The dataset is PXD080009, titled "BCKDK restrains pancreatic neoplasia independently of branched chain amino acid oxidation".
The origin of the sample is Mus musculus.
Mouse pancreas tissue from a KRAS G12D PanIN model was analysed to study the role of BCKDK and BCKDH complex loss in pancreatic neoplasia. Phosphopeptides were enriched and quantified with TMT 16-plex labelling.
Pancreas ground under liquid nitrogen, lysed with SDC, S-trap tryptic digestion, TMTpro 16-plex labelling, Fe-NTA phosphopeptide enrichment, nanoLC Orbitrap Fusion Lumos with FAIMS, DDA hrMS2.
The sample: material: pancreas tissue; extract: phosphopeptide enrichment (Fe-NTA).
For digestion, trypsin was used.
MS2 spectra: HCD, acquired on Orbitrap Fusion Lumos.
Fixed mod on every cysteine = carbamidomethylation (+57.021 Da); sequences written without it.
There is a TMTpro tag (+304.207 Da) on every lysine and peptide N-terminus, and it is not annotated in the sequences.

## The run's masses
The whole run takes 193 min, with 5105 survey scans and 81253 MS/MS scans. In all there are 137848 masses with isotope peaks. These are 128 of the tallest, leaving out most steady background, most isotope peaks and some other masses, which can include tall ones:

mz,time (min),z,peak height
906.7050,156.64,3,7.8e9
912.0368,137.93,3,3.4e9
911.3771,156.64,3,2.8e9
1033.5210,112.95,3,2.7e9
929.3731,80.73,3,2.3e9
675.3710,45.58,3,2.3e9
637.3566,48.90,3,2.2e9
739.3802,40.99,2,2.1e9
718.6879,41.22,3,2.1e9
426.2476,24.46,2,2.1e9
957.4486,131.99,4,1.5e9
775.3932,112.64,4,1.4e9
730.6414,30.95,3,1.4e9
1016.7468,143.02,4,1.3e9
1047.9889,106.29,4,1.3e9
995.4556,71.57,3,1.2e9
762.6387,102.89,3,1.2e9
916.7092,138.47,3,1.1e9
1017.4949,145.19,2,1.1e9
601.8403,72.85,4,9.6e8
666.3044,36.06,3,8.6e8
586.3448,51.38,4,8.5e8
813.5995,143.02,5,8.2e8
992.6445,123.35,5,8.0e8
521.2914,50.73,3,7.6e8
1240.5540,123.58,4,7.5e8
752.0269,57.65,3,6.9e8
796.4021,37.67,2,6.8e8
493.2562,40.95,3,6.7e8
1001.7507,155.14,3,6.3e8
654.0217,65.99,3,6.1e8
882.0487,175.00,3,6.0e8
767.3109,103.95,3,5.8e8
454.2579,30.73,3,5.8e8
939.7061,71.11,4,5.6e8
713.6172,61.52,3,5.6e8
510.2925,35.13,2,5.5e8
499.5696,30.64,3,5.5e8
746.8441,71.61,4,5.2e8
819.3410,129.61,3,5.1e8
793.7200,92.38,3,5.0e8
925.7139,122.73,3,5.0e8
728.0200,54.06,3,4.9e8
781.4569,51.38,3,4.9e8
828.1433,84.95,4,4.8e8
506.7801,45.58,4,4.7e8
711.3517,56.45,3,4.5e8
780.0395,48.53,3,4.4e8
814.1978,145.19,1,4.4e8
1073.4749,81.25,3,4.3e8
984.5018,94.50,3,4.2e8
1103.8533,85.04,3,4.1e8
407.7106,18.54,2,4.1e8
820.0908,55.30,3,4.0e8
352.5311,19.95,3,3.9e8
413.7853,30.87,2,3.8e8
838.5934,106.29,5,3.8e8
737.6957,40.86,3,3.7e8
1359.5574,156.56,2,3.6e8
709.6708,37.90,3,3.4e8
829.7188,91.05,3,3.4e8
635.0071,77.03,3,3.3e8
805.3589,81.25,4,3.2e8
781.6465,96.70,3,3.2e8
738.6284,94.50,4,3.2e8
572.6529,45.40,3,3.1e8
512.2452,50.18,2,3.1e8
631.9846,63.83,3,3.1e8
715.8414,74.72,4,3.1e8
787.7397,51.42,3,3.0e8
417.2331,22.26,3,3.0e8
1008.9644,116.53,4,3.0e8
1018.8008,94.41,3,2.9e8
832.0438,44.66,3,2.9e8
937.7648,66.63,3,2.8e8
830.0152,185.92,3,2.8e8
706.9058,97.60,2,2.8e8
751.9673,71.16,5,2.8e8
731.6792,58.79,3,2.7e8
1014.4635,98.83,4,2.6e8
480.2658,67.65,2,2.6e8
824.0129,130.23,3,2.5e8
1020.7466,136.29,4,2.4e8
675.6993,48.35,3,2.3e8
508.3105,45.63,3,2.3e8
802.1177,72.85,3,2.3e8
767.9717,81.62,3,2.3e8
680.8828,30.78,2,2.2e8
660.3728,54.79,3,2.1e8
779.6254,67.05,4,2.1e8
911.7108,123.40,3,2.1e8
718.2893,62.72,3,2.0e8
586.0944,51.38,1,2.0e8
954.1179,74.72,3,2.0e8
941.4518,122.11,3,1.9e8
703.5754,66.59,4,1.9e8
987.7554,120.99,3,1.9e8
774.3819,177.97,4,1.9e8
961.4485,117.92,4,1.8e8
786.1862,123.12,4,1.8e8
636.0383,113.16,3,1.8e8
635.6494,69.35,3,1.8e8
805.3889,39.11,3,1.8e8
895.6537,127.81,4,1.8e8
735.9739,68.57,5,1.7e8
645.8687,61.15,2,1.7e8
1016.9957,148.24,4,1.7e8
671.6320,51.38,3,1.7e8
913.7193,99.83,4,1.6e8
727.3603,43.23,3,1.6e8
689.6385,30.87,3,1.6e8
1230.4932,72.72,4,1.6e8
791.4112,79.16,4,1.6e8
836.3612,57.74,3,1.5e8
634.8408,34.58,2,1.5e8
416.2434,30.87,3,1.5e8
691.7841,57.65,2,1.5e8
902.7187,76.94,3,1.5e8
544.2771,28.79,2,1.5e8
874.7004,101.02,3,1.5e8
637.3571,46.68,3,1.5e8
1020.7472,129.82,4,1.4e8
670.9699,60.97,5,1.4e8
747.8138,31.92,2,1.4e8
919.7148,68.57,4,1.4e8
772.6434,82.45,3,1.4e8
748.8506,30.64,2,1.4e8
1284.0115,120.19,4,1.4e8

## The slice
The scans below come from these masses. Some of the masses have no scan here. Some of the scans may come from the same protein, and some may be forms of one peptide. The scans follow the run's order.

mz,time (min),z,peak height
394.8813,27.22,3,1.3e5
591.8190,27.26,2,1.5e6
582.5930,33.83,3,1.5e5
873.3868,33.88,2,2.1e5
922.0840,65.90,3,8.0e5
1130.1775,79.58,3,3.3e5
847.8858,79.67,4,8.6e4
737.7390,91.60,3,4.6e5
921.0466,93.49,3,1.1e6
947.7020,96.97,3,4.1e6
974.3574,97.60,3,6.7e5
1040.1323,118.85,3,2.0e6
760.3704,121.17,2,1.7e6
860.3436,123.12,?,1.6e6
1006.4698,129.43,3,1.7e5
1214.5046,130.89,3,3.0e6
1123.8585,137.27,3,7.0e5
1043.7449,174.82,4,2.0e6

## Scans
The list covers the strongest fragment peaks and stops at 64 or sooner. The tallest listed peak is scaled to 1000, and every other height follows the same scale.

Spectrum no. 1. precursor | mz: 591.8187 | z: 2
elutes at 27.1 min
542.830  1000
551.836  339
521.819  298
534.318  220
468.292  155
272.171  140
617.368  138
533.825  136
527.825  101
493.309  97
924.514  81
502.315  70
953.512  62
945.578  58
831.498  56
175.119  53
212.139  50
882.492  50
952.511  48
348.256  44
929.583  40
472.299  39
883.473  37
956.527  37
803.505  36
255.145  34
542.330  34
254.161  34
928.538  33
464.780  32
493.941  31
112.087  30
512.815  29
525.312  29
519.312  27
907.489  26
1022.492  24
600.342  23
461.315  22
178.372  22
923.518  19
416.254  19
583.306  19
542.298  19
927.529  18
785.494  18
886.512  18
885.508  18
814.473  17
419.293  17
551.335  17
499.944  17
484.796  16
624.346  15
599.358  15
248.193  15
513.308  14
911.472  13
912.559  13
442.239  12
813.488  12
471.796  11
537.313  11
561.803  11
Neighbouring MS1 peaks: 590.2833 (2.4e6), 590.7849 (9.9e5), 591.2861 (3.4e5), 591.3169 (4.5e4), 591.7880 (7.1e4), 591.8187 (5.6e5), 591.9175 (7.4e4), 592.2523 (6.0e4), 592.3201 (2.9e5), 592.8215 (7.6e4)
Peak annotations:
y1 +R: 175.119
y2 +P: 272.171
y4 +PV: 468.292
b1 +R: 461.315
b5: 911.472
y2-H2O: 254.161
y2-NH3: 255.145
y5-H3PO4: 537.313
y6-H3PO4: 624.346
b3-H3PO4: 617.368
b5-H3PO4: 813.488
a5: 883.473
precursor-H3PO4++: 542.830
precursor-NH3++: 583.306
Imm-R-NH3: 112.087
What it could be: {"RSS(+79.97)PVPR": "95%"}

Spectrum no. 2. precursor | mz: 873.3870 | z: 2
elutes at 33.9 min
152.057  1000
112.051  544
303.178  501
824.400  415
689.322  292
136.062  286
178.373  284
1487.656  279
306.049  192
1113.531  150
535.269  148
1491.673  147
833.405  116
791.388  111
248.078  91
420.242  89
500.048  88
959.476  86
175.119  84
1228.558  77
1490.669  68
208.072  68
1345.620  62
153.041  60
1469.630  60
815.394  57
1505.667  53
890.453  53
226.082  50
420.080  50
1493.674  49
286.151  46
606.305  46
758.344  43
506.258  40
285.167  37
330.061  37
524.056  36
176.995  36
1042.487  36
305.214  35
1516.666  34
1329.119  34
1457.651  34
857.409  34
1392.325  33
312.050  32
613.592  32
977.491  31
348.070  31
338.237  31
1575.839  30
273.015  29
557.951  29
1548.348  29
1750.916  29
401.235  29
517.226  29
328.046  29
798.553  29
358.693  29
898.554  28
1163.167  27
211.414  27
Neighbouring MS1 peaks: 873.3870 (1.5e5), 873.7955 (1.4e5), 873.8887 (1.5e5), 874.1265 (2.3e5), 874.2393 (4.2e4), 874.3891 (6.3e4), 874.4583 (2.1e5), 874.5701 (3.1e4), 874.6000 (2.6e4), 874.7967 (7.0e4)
Peak annotations:
y1 +R: 175.119
y2 +Q: 303.178
y6: 689.322
b1 +D: 420.242
b2 +D: 535.269
b3 +A: 606.305
b5 +GQ: 791.388
b6 +V: 890.453
y2-H2O: 285.167
y2-NH3: 286.151
y7-H3PO4: 758.344
y8-H3PO4: 857.409
y10-H3PO4: 1042.487
y11-H3PO4: 1113.531
y12-H3PO4: 1228.558
b7-H3PO4: 959.476
b11-H3PO4: 1345.620
precursor-H3PO4++: 824.400
cleaved tag: 305.214
What it could be: {"DDAGQVS(+79.97)PSSDQR": "95%"}

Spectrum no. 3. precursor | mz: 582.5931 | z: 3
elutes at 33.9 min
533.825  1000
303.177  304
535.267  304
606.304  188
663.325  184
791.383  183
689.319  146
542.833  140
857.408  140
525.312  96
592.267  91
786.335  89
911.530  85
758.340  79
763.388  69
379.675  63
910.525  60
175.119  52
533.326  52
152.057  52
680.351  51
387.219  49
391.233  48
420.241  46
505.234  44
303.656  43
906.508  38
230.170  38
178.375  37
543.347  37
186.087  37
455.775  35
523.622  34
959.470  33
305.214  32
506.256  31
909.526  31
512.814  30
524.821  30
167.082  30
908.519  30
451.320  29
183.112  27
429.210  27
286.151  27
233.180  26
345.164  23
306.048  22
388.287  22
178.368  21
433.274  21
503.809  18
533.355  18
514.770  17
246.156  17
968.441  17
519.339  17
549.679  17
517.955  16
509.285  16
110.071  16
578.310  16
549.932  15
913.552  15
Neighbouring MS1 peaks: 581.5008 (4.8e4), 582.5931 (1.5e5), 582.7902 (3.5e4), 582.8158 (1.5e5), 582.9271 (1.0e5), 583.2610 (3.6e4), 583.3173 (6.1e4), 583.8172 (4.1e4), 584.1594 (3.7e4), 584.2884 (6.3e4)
The same neutral mass as scan 2, at another charge and at about the same time. Recurring here: scan 2's b1, b2, b3, b5, y1, y2 and y6.
Peak annotations:
y1 +R: 175.119
y2 +Q: 303.177
y4 +SD: 505.234
y5 +S: 592.267
y6 +P: 689.319
y6++: 345.164
b1 +D: 420.241
b2 +D: 535.267
b3 +A: 606.304
b4 +G: 663.325
b5 +Q: 791.383
y2-NH3: 286.151
y7-H3PO4: 758.340
y7-H3PO4++: 379.675
y8-H3PO4: 857.408
y8-H3PO4++: 429.210
b7-H3PO4: 959.470
a3: 578.310
a5: 763.388
precursor-H3PO4+++: 549.932
int(GQ): 186.087
cleaved tag: 305.214
What it could be: {"DDAGQVS(+79.97)PSSDQR": "99%"}

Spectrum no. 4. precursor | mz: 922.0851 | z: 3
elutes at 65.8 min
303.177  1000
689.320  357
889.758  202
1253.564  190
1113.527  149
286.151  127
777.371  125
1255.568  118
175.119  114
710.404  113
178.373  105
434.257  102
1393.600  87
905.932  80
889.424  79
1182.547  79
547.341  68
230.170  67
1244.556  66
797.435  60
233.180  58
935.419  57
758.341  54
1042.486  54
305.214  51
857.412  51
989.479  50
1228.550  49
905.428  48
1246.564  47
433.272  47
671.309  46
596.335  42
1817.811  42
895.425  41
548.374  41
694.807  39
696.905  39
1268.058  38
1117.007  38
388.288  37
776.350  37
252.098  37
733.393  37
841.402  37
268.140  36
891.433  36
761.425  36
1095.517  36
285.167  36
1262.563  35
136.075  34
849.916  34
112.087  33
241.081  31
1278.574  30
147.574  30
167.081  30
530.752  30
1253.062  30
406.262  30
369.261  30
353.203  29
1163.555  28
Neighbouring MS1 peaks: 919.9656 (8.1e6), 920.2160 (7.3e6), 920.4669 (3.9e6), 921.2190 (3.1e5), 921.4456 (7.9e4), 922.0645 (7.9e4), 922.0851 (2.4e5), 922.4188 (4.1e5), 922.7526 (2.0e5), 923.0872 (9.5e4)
Relative to scan 2, the neutral mass is about 1018.47 Da heavier. Recurring here: that scan's y1, y2 and y6.
Peak annotations:
y1 +R: 175.119
y2 +Q: 303.177
y6: 689.320
b1 +E: 434.257
b2 +L: 547.341
b3 +Y: 710.404
b4 +S: 797.435
b11++: 777.371
b13++ +AG: 841.402
b14++ +Q: 905.428
y2-H2O: 285.167
y2-NH3: 286.151
y6-H2O: 671.309
y7-H3PO4: 758.341
y8-H3PO4: 857.412
y10-H3PO4: 1042.486
y11-H3PO4: 1113.527
y12-H3PO4: 1228.550
y18-H3PO4++: 935.419
y21-H3PO4++: 1117.007
b16-H3PO4++: 989.479
b20-H3PO4++: 1182.547
a1: 406.262
precursor-H3PO4+++: 889.424
Imm-R-NH3: 112.087
Imm-Y: 136.075
cleaved tag: 305.214
precursor-H3PO4+++ 13C: 889.758
b14++ 13C: 905.932
What it could be: {"ELYSPSGERDDAGQVS(+79.97)PSSDQR": "99%"}

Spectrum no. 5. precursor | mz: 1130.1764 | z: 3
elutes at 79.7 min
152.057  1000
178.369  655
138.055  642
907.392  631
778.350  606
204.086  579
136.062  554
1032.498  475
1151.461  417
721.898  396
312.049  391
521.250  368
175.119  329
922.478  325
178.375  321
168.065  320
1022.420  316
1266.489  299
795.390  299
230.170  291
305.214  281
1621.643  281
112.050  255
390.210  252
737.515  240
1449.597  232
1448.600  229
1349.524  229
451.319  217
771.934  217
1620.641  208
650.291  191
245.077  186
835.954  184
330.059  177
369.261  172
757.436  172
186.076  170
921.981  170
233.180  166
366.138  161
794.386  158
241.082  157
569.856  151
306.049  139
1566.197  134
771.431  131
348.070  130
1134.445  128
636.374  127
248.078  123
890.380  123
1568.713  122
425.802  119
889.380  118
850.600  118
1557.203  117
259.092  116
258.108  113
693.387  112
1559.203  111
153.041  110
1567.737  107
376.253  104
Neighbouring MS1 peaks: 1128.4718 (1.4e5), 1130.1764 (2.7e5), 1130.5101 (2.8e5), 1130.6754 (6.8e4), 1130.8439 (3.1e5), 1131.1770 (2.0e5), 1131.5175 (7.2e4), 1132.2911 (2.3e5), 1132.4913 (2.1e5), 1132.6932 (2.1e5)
Peak annotations:
y1 +R: 175.119
y3 +SQ: 390.210
y4 +M: 521.250
y5 +E: 650.291
y7 +GA: 778.350
y8 +E: 907.392
y9 +D: 1022.420
y10 +E: 1151.461
y11 +D: 1266.489
b1 +K: 737.515
b1++: 369.261
b2 +L: 850.600
b2++: 425.802
b5++ +SSN: 569.856
b7++ +CS: 693.387
b8++ +G: 721.898
b9++ +V: 771.431
b10++ +E: 835.954
b12++ +GD: 921.981
y8-H2O: 889.380
y10-NH3: 1134.445
y12-H3PO4: 1349.524
y13-H3PO4: 1448.600
y15-H3PO4: 1620.641
int(EGA): 258.108
cleaved tag: 305.214
b9++ 13C: 771.934
y8-H2O 13C: 890.380
b12++ 13C: 922.478
y13-H3PO4 13C: 1449.597
y15-H3PO4 13C: 1621.643
What it could be: {"KLSSNCSGVEGDVT(+79.97)DEDEGAEMSQR": "99%"}

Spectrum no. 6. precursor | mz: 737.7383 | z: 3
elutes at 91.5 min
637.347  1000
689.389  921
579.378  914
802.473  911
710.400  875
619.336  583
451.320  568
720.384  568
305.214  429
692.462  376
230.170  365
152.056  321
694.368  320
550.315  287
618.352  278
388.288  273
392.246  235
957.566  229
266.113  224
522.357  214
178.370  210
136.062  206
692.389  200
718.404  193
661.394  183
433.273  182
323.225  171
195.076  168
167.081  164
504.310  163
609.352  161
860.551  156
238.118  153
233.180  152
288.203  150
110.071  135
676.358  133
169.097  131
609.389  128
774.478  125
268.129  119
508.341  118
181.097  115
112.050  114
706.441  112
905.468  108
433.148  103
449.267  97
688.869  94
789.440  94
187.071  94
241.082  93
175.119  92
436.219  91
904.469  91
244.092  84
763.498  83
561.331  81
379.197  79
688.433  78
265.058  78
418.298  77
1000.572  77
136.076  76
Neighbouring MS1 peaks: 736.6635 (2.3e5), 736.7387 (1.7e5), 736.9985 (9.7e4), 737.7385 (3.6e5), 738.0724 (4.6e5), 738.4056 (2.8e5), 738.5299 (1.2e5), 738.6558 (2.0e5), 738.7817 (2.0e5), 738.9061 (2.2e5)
Peak annotations:
y1 +K: 451.320
y2 +A: 522.357
y3 +G: 579.378
y4 +L: 692.462
y5 +A: 763.498
y6 +P: 860.551
b2 +GA: 433.273
b3 +A: 504.310
b4 +G: 561.331
b5 +G: 618.352
b6 +A: 689.389
b7 +L: 802.473
b9 +PT: 1000.572
a6: 661.394
a7: 774.478
cleaved tag: 305.214
What it could be: {"GAAGGALPTS(+79.97)PSPALGAK": "60%", "GAAGGALPTSPS(+79.97)PALGAK": "35%"}
The site of the modification is ambiguous.

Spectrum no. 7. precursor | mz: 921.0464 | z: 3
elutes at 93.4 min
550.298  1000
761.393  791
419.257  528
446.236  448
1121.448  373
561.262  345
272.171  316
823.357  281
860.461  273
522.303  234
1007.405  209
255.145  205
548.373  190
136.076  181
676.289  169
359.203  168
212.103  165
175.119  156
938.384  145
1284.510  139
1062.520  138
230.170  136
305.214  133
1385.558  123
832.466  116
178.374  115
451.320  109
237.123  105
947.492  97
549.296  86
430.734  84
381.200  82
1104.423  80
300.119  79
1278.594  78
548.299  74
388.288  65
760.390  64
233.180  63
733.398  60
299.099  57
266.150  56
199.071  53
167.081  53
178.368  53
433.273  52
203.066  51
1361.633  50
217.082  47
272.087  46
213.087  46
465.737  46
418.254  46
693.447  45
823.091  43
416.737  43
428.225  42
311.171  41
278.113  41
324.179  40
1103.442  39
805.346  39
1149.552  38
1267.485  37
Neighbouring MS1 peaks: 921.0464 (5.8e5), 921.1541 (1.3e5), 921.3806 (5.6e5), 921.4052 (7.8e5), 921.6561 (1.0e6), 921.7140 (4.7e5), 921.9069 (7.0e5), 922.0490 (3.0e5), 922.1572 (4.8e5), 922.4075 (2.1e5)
Peak annotations:
y1 +R: 175.119
y2 +P: 272.171
y3 +S: 359.203
y4 +S: 446.236
y5 +D: 561.262
y6 +D: 676.289
y7 +F: 823.357
y8 +D: 938.384
b1 +N: 419.257
b2 +M: 550.298
b4 +PN: 761.393
b5 +V: 860.461
b6 +S: 947.492
b7 +D: 1062.520
b8 +S: 1149.552
b9 +E: 1278.594
y2-NH3: 255.145
y4-H2O: 428.225
y7-H2O: 805.346
y9-H3PO4: 1007.405
y10-H3PO4: 1121.448
y11-H3PO4: 1284.510
y12-H3PO4: 1385.558
b10-H2O: 1361.633
a2: 522.303
a4: 733.398
a5: 832.466
int(SE-H2O): 199.071
int(SD): 203.066
int(PN): 212.103
int(SE): 217.082
int(YN): 278.113
int(PNV): 311.171
Imm-Y: 136.076
cleaved tag: 305.214
What it could be: {"NMPNVSDSETYNS(+79.97)DFDDSSPR": "99%"}

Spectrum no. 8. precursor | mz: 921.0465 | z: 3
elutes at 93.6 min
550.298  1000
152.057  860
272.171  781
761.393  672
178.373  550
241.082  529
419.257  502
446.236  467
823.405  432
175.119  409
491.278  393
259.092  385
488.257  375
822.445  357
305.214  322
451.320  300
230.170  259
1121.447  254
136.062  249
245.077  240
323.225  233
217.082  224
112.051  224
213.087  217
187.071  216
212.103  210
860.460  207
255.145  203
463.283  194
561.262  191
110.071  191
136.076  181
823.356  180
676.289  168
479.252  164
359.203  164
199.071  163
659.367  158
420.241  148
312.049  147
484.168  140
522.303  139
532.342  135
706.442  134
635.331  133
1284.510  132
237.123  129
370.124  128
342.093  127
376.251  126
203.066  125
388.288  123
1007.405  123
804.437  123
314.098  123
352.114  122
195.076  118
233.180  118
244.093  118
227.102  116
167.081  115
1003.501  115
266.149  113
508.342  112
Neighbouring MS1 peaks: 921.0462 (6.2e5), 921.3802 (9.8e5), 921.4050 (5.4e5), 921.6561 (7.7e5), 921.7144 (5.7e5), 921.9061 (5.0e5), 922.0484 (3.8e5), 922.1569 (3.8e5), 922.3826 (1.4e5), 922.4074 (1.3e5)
Same precursor as scan 7 and at about the same time. The peaks in common include that scan's b5, y1, y2, y3, y4, y5, y6 and y7.
Peak annotations:
y1 +R: 175.119
y2 +P: 272.171
y3 +S: 359.203
y4 +S: 446.236
y5 +D: 561.262
y6 +D: 676.289
y7 +F: 823.356
b1 +N: 419.257
b2 +M: 550.298
b4 +PN: 761.393
b5 +V: 860.460
y2-NH3: 255.145
y9-H3PO4: 1007.405
y10-H3PO4: 1121.447
y11-H3PO4: 1284.510
a2: 522.303
Imm-Y: 136.076
cleaved tag: 305.214
What it could be: {"NMPNVSDSETYNS(+79.97)DFDDSSPR": "98%"}

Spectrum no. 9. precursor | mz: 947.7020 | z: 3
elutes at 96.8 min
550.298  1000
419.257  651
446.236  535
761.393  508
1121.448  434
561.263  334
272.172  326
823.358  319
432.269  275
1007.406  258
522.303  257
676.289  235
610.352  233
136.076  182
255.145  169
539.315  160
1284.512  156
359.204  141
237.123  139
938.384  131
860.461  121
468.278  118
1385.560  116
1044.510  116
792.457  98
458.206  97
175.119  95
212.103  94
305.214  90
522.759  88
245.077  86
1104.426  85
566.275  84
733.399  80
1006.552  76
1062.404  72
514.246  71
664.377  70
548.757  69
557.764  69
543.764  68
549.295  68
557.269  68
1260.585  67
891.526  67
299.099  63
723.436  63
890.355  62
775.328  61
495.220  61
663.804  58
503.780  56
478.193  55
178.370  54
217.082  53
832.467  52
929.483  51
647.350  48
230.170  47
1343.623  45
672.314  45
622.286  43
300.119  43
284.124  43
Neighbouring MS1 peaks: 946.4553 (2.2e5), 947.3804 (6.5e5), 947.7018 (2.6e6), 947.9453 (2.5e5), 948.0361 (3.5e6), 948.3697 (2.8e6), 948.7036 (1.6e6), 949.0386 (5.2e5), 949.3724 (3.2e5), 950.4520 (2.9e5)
Relative to scan 8, the neutral mass is about 79.97 Da heavier. The peaks in common include that scan's b5, y1, y2, y3, y4, y5, y6 and y7.
Peak annotations:
y1 +R: 175.119
y2 +P: 272.172
y3 +S: 359.204
y4 +S: 446.236
y5 +D: 561.263
y6 +D: 676.289
y7 +F: 823.358
y8 +D: 938.384
b1 +N: 419.257
b2 +M: 550.298
b3 +P: 647.350
b4 +N: 761.393
b5 +V: 860.461
y2-NH3: 255.145
y9-H3PO4: 1007.406
y10-H3PO4: 1121.448
y11-H3PO4: 1284.512
y12-H3PO4: 1385.560
b6-H3PO4: 929.483
b7-H3PO4: 1044.510
b9-H3PO4: 1260.585
a2: 522.303
a4: 733.399
a5: 832.467
int(PN): 212.103
int(SE): 217.082
Imm-Y: 136.076
cleaved tag: 305.214
What it could be: {"NMPNVS(+79.97)DSETYNS(+79.97)DFDDSSPR": "95%"}

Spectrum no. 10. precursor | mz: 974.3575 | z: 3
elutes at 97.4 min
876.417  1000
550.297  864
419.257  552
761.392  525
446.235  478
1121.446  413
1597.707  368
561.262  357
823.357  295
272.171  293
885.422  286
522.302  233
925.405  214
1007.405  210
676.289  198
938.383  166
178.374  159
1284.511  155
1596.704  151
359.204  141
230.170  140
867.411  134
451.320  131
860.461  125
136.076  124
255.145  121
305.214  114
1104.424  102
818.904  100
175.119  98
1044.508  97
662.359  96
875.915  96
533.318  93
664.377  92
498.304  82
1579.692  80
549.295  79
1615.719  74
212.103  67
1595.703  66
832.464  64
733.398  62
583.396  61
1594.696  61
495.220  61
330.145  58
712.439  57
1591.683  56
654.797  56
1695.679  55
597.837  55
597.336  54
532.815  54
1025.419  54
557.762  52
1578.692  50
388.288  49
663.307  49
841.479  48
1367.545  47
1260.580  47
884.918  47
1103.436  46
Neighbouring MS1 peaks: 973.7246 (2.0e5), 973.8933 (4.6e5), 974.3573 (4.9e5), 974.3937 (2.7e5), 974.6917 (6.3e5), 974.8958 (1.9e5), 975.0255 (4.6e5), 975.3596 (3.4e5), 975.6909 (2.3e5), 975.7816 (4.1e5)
Relative to scan 9, the neutral mass is about 79.97 Da heavier. Shared peaks include that scan's y1, y2, y3, y4, y5, y6, y7 and y8.
Peak annotations:
y1 +R: 175.119
y2 +P: 272.171
y3 +S: 359.204
y4 +S: 446.235
y5 +D: 561.262
y6 +D: 676.289
y7 +F: 823.357
y8 +D: 938.383
b1 +N: 419.257
b2 +M: 550.297
b4 +PN: 761.392
b5 +V: 860.461
y2-NH3: 255.145
y9-H3PO4: 1007.405
y10-H3PO4: 1121.446
y11-H3PO4: 1284.511
b7-H3PO4: 1044.508
b9-H3PO4: 1260.580
a2: 522.302
a4: 733.398
a5: 832.464
int(PN): 212.103
Imm-Y: 136.076
cleaved tag: 305.214
What it could be: {"NMPNVS(+79.97)DSET(+79.97)YNS(+79.97)DFDDSSPR": "55%", "NMPNVS(+79.97)DS(+79.97)ETYNS(+79.97)DFDDSSPR": "25%", "NMPNVSDS(+79.97)ET(+79.97)YNS(+79.97)DFDDSSPR": "20%"}
The site of the modification is ambiguous.

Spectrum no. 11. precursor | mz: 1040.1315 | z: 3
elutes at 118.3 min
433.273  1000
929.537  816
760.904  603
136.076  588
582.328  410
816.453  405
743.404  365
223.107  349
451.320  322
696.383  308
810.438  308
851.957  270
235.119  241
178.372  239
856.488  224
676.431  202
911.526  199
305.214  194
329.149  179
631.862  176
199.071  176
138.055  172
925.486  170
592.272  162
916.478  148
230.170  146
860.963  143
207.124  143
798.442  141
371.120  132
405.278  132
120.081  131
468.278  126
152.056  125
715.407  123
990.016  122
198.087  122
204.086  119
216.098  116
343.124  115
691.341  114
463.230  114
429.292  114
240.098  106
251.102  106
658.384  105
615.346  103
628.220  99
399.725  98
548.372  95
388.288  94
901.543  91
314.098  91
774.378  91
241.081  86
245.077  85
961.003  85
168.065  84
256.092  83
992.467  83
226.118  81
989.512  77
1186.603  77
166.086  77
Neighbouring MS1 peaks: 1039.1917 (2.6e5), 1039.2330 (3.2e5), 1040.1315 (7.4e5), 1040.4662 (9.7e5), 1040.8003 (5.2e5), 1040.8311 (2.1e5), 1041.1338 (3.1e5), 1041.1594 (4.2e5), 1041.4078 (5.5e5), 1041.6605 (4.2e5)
Peak annotations:
y1 +F: 166.086
y2 +Y: 329.149
b1 +Q: 433.273
b3 +PQ: 658.384
b4 +G: 715.407
b5 +T: 816.453
b6 +I: 929.537
b8++ +PH: 582.328
b9++ +V: 631.862
b10++ +E: 696.383
b11++ +E: 760.904
b12++ +V: 810.438
b13++ +T: 860.963
b14++ +E: 925.486
b15++ +A: 961.003
b16++ +G: 989.512
b5-H2O: 798.442
b6-H2O: 911.526
b13-H2O++: 851.957
b14-H2O++: 916.478
a1: 405.278
a6: 901.543
int(QS-H2O): 198.087
int(PH-CO): 207.124
int(QS): 216.098
int(SY-CO): 223.107
int(PQ): 226.118
int(PH): 235.119
int(SY): 251.102
int(PHVE): 463.230
int(PHVEE): 592.272
int(PHVEEV): 691.341
Imm-F: 120.081
Imm-Y: 136.076
cleaved tag: 305.214
b16++ 13C: 990.016
What it could be: {"QPQGTIPHVEEVTEAGDS(+79.97)EGEQSYF": "55%", "QPQGTIPHVEEVTEAGDSEGEQS(+79.97)YF": "40%"}
The site of the modification is ambiguous.

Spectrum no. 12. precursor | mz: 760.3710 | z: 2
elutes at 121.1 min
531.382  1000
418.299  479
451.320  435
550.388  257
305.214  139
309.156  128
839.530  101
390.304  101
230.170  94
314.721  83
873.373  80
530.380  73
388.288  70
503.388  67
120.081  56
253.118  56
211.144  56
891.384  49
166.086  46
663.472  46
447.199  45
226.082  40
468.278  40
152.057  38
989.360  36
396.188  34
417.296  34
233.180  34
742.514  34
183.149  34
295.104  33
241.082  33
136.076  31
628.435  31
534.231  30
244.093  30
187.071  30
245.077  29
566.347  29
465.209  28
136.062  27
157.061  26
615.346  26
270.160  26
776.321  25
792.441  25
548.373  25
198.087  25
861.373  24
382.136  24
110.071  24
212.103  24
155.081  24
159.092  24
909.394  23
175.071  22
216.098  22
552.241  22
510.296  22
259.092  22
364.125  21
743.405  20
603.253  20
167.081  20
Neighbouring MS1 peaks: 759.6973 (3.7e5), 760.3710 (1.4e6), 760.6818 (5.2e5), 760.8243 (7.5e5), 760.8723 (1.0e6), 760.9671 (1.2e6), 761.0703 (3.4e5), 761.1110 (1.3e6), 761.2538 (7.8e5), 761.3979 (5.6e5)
Peak annotations:
y1 +F: 166.086
y2 +S: 253.118
y9: 989.360
b1 +L: 418.299
b2 +L: 531.382
b3 +P: 628.435
b5 +PN: 839.530
y9-H3PO4: 891.384
a1: 390.304
a2: 503.388
int(SS-H2O): 157.061
int(SS): 175.071
int(LP-CO): 183.149
int(LP): 211.144
int(PN): 212.103
int(PPN): 309.156
int(PPNS): 396.188
Imm-F: 120.081
cleaved tag: 305.214
What it could be: {"LLPPNSS(+79.97)SSSF": "35%", "LLPPNS(+79.97)SSSSF": "20%", "LLPPNSSS(+79.97)SSF": "20%", "LLPPNSSSS(+79.97)SF": "15%"}
The site of the modification is ambiguous.

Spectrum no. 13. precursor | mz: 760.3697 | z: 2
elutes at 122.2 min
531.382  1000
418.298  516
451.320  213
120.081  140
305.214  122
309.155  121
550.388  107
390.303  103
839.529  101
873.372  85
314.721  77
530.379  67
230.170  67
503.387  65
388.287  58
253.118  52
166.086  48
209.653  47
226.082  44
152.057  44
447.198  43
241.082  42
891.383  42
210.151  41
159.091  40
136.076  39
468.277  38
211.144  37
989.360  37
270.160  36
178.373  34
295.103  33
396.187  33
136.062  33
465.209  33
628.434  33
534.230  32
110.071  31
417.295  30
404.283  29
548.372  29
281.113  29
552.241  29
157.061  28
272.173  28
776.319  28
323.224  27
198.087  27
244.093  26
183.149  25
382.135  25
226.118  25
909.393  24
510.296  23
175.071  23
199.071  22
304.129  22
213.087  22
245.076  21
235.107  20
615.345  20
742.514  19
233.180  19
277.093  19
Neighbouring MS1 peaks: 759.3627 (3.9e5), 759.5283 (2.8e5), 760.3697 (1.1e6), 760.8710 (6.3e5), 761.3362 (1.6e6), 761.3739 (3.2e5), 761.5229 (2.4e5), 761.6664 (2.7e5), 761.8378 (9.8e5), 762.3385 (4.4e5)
Peak annotations:
y1 +F: 166.086
y2 +S: 253.118
y9: 989.360
b1 +L: 418.298
b2 +L: 531.382
b3 +P: 628.434
b5 +PN: 839.529
y2-H2O: 235.107
y9-H3PO4: 891.383
a1: 390.303
a2: 503.387
int(SS-H2O): 157.061
int(SS): 175.071
int(LP-CO): 183.149
int(LP): 211.144
int(PPN): 309.155
int(PPNS): 396.187
Imm-F: 120.081
cleaved tag: 305.214
What it could be: {"LLPPNSS(+79.97)SSSF": "35%", "LLPPNS(+79.97)SSSSF": "20%", "LLPPNSSS(+79.97)SSF": "20%", "LLPPNSSSS(+79.97)SF": "20%"}
The site of the modification is ambiguous.

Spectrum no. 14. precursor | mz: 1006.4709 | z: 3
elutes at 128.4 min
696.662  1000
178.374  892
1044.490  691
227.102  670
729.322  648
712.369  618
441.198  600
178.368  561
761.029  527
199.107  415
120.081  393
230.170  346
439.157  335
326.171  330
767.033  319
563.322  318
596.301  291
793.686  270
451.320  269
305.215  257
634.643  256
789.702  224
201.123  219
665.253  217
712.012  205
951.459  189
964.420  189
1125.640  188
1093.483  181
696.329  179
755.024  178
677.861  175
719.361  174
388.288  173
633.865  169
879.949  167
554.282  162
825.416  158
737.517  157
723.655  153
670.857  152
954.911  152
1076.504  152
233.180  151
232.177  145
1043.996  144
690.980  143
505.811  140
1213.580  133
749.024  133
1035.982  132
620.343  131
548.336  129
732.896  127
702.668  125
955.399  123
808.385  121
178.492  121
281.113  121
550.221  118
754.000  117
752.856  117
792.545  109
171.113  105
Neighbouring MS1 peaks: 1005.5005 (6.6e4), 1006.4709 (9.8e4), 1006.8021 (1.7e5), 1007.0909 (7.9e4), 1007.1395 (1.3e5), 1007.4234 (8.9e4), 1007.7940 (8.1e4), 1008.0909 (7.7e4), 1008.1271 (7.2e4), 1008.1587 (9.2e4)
Peak annotations:
y6: 719.361
b1 +K: 737.517
b4++ +ASD: 505.811
b5 +D: 1125.640
b5++: 563.322
b7++ +GG: 620.343
b8++ +D: 677.861
b15++: 1093.483
y18-H3PO4++: 955.399
b9-H3PO4++: 712.369
b11-H3PO4++: 825.416
b13-H3PO4++: 951.459
b15-H3PO4++: 1044.490
int(DIP): 326.171
int(HDAD): 439.157
int(PEVD): 441.198
int(PEVDL): 554.282
int(PEHDAD): 665.253
Imm-F: 120.081
cleaved tag: 305.215
What it could be: {"KASDDGGDS(+79.97)PEHDADIPEVDLF": "99%"}

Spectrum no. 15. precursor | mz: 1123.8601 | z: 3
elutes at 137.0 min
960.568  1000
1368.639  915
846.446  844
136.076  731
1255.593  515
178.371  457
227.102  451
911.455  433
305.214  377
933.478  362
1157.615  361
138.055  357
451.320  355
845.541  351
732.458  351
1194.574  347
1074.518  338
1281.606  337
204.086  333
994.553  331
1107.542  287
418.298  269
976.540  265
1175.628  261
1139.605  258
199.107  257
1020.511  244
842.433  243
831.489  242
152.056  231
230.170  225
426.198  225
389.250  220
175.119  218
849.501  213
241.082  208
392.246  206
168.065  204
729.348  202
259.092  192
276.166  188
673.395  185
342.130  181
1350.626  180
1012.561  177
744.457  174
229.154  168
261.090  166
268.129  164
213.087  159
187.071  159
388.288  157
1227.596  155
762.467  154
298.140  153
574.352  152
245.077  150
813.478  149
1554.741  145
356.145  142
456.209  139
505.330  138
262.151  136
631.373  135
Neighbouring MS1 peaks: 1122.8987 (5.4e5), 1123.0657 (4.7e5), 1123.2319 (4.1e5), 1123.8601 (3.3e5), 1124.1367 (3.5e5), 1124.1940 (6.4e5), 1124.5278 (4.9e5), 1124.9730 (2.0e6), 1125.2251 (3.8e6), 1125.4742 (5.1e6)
Peak annotations:
y1 +R: 175.119
y2 +T: 276.166
y3 +L: 389.250
y7: 846.446
y8 +S: 933.478
y9 +S: 1020.511
y10 +S: 1107.542
y11 +S: 1194.574
y12 +S: 1281.606
y13 +S: 1368.639
y15 +SV: 1554.741
b1 +S: 392.246
b4 +S(+79.97)LG: 729.348
b5 +L: 842.433
b8 +SYY: 1255.593
y13-H2O: 1350.626
b3-H3PO4: 574.352
b4-H3PO4: 631.373
b5-H3PO4: 744.457
b6-H3PO4: 831.489
b6-H2O: 911.455
b7-H3PO4: 994.553
b7-H2O: 1074.518
b8-H3PO4: 1157.615
a8: 1227.596
int(PT): 199.107
Imm-Y: 136.076
cleaved tag: 305.214
What it could be: {"SS(+79.97)LGLSYYPTSSTSSVSSSSSSPSSWLTR": "95%"}

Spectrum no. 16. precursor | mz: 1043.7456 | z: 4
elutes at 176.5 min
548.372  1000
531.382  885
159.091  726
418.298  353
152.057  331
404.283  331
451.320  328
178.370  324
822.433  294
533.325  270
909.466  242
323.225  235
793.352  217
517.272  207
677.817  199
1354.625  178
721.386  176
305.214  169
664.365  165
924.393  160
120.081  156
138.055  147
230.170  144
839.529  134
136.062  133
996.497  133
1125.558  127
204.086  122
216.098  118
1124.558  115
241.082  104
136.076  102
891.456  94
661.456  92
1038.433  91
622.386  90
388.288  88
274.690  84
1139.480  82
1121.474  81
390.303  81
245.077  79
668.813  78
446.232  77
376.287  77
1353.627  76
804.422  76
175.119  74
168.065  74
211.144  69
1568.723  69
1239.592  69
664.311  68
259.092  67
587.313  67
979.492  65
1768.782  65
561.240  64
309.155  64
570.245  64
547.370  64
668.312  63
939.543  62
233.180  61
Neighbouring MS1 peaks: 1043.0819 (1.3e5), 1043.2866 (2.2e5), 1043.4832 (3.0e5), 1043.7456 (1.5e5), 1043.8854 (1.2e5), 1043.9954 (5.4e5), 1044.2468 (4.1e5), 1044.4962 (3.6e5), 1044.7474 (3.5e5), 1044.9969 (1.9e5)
Peak annotations:
y1 +K: 451.320
y2 +P: 548.372
y2++: 274.690
y3 +L: 661.456
y5 +YD: 939.543
b1 +L: 418.298
b2 +L: 531.382
b5 +PPN: 839.529
a1: 390.303
int(PPN): 309.155
Imm-F: 120.081
Imm-Y: 136.076
cleaved tag: 305.214
What it could be: {"LLPPNS(+79.97)SSSSFSYQFSDLDSAAVDSDMYDLPK": "15%", "LLPPNSS(+79.97)SSSFSYQFSDLDSAAVDSDMYDLPK": "15%", "LLPPNSSS(+79.97)SSFSYQFSDLDSAAVDSDMYDLPK": "10%", "LLPPNSSSS(+79.97)SFSYQFSDLDSAAVDSDMYDLPK": "5%"}
The site of the modification is ambiguous.

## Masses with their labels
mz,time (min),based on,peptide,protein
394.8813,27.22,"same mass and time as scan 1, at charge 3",RSS(+79.97)PVPR,Synm
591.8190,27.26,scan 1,RSS(+79.97)PVPR,Synm
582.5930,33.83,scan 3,DDAGQVS(+79.97)PSSDQR,Synm
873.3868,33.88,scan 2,DDAGQVS(+79.97)PSSDQR,Synm
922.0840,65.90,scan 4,ELYSPSGERDDAGQVS(+79.97)PSSDQR,Synm
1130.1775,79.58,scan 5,KLSSNCSGVEGDVT(+79.97)DEDEGAEMSQR,Plcl2
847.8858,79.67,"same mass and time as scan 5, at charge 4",KLSSNCSGVEGDVT(+79.97)DEDEGAEMSQR,Plcl2
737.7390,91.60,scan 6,GAAGGALPTS(+79.97)PSPALGAK (site uncertain),Plcl2
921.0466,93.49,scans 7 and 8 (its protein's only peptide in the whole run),NMPNVSDSETYNS(+79.97)DFDDSSPR,Dnttip2 (rests on one peptide)
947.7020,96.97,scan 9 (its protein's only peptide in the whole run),NMPNVS(+79.97)DSETYNS(+79.97)DFDDSSPR,Dnttip2 (rests on one peptide)
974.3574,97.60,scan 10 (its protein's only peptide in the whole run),NMPNVS(+79.97)DSET(+79.97)YNS(+79.97)DFDDSSPR (site uncertain),Dnttip2 (rests on one peptide)
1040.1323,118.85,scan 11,QPQGTIPHVEEVTEAGDS(+79.97)EGEQSYF (site uncertain),Synm
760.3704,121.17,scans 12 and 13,LLPPNSS(+79.97)SSSF (site uncertain),Emd
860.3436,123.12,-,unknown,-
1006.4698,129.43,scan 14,KASDDGGDS(+79.97)PEHDADIPEVDLF,Sap30l
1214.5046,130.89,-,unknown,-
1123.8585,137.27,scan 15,SS(+79.97)LGLSYYPTSSTSSVSSSSSSPSSWLTR,Emd
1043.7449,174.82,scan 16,LLPPNS(+79.97)SSSSFSYQFSDLDSAAVDSDMYDLPK (only a guess),"Emd, if the peptide is right"

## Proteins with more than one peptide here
- Scans 1, 2, 3, 4 and 11: 4 peptides of Synemin (Synm, Q70IV5). These scans cover residues 807-831, 1042-1048 and 1072-1093 of its 1561 residues.
- Scans 5 and 6: 2 peptides of Inactive phospholipase C-like protein 2 (Plcl2, Q8K394). These scans cover residues 7-24 and 572-596 of its 1128 residues.
- Scans 12, 13 and 15: 2 peptides of Emerin (Emd, O08579). These scans cover residues 48-58 and 176-204 of its 259 residues. Scan 16 may belong here too.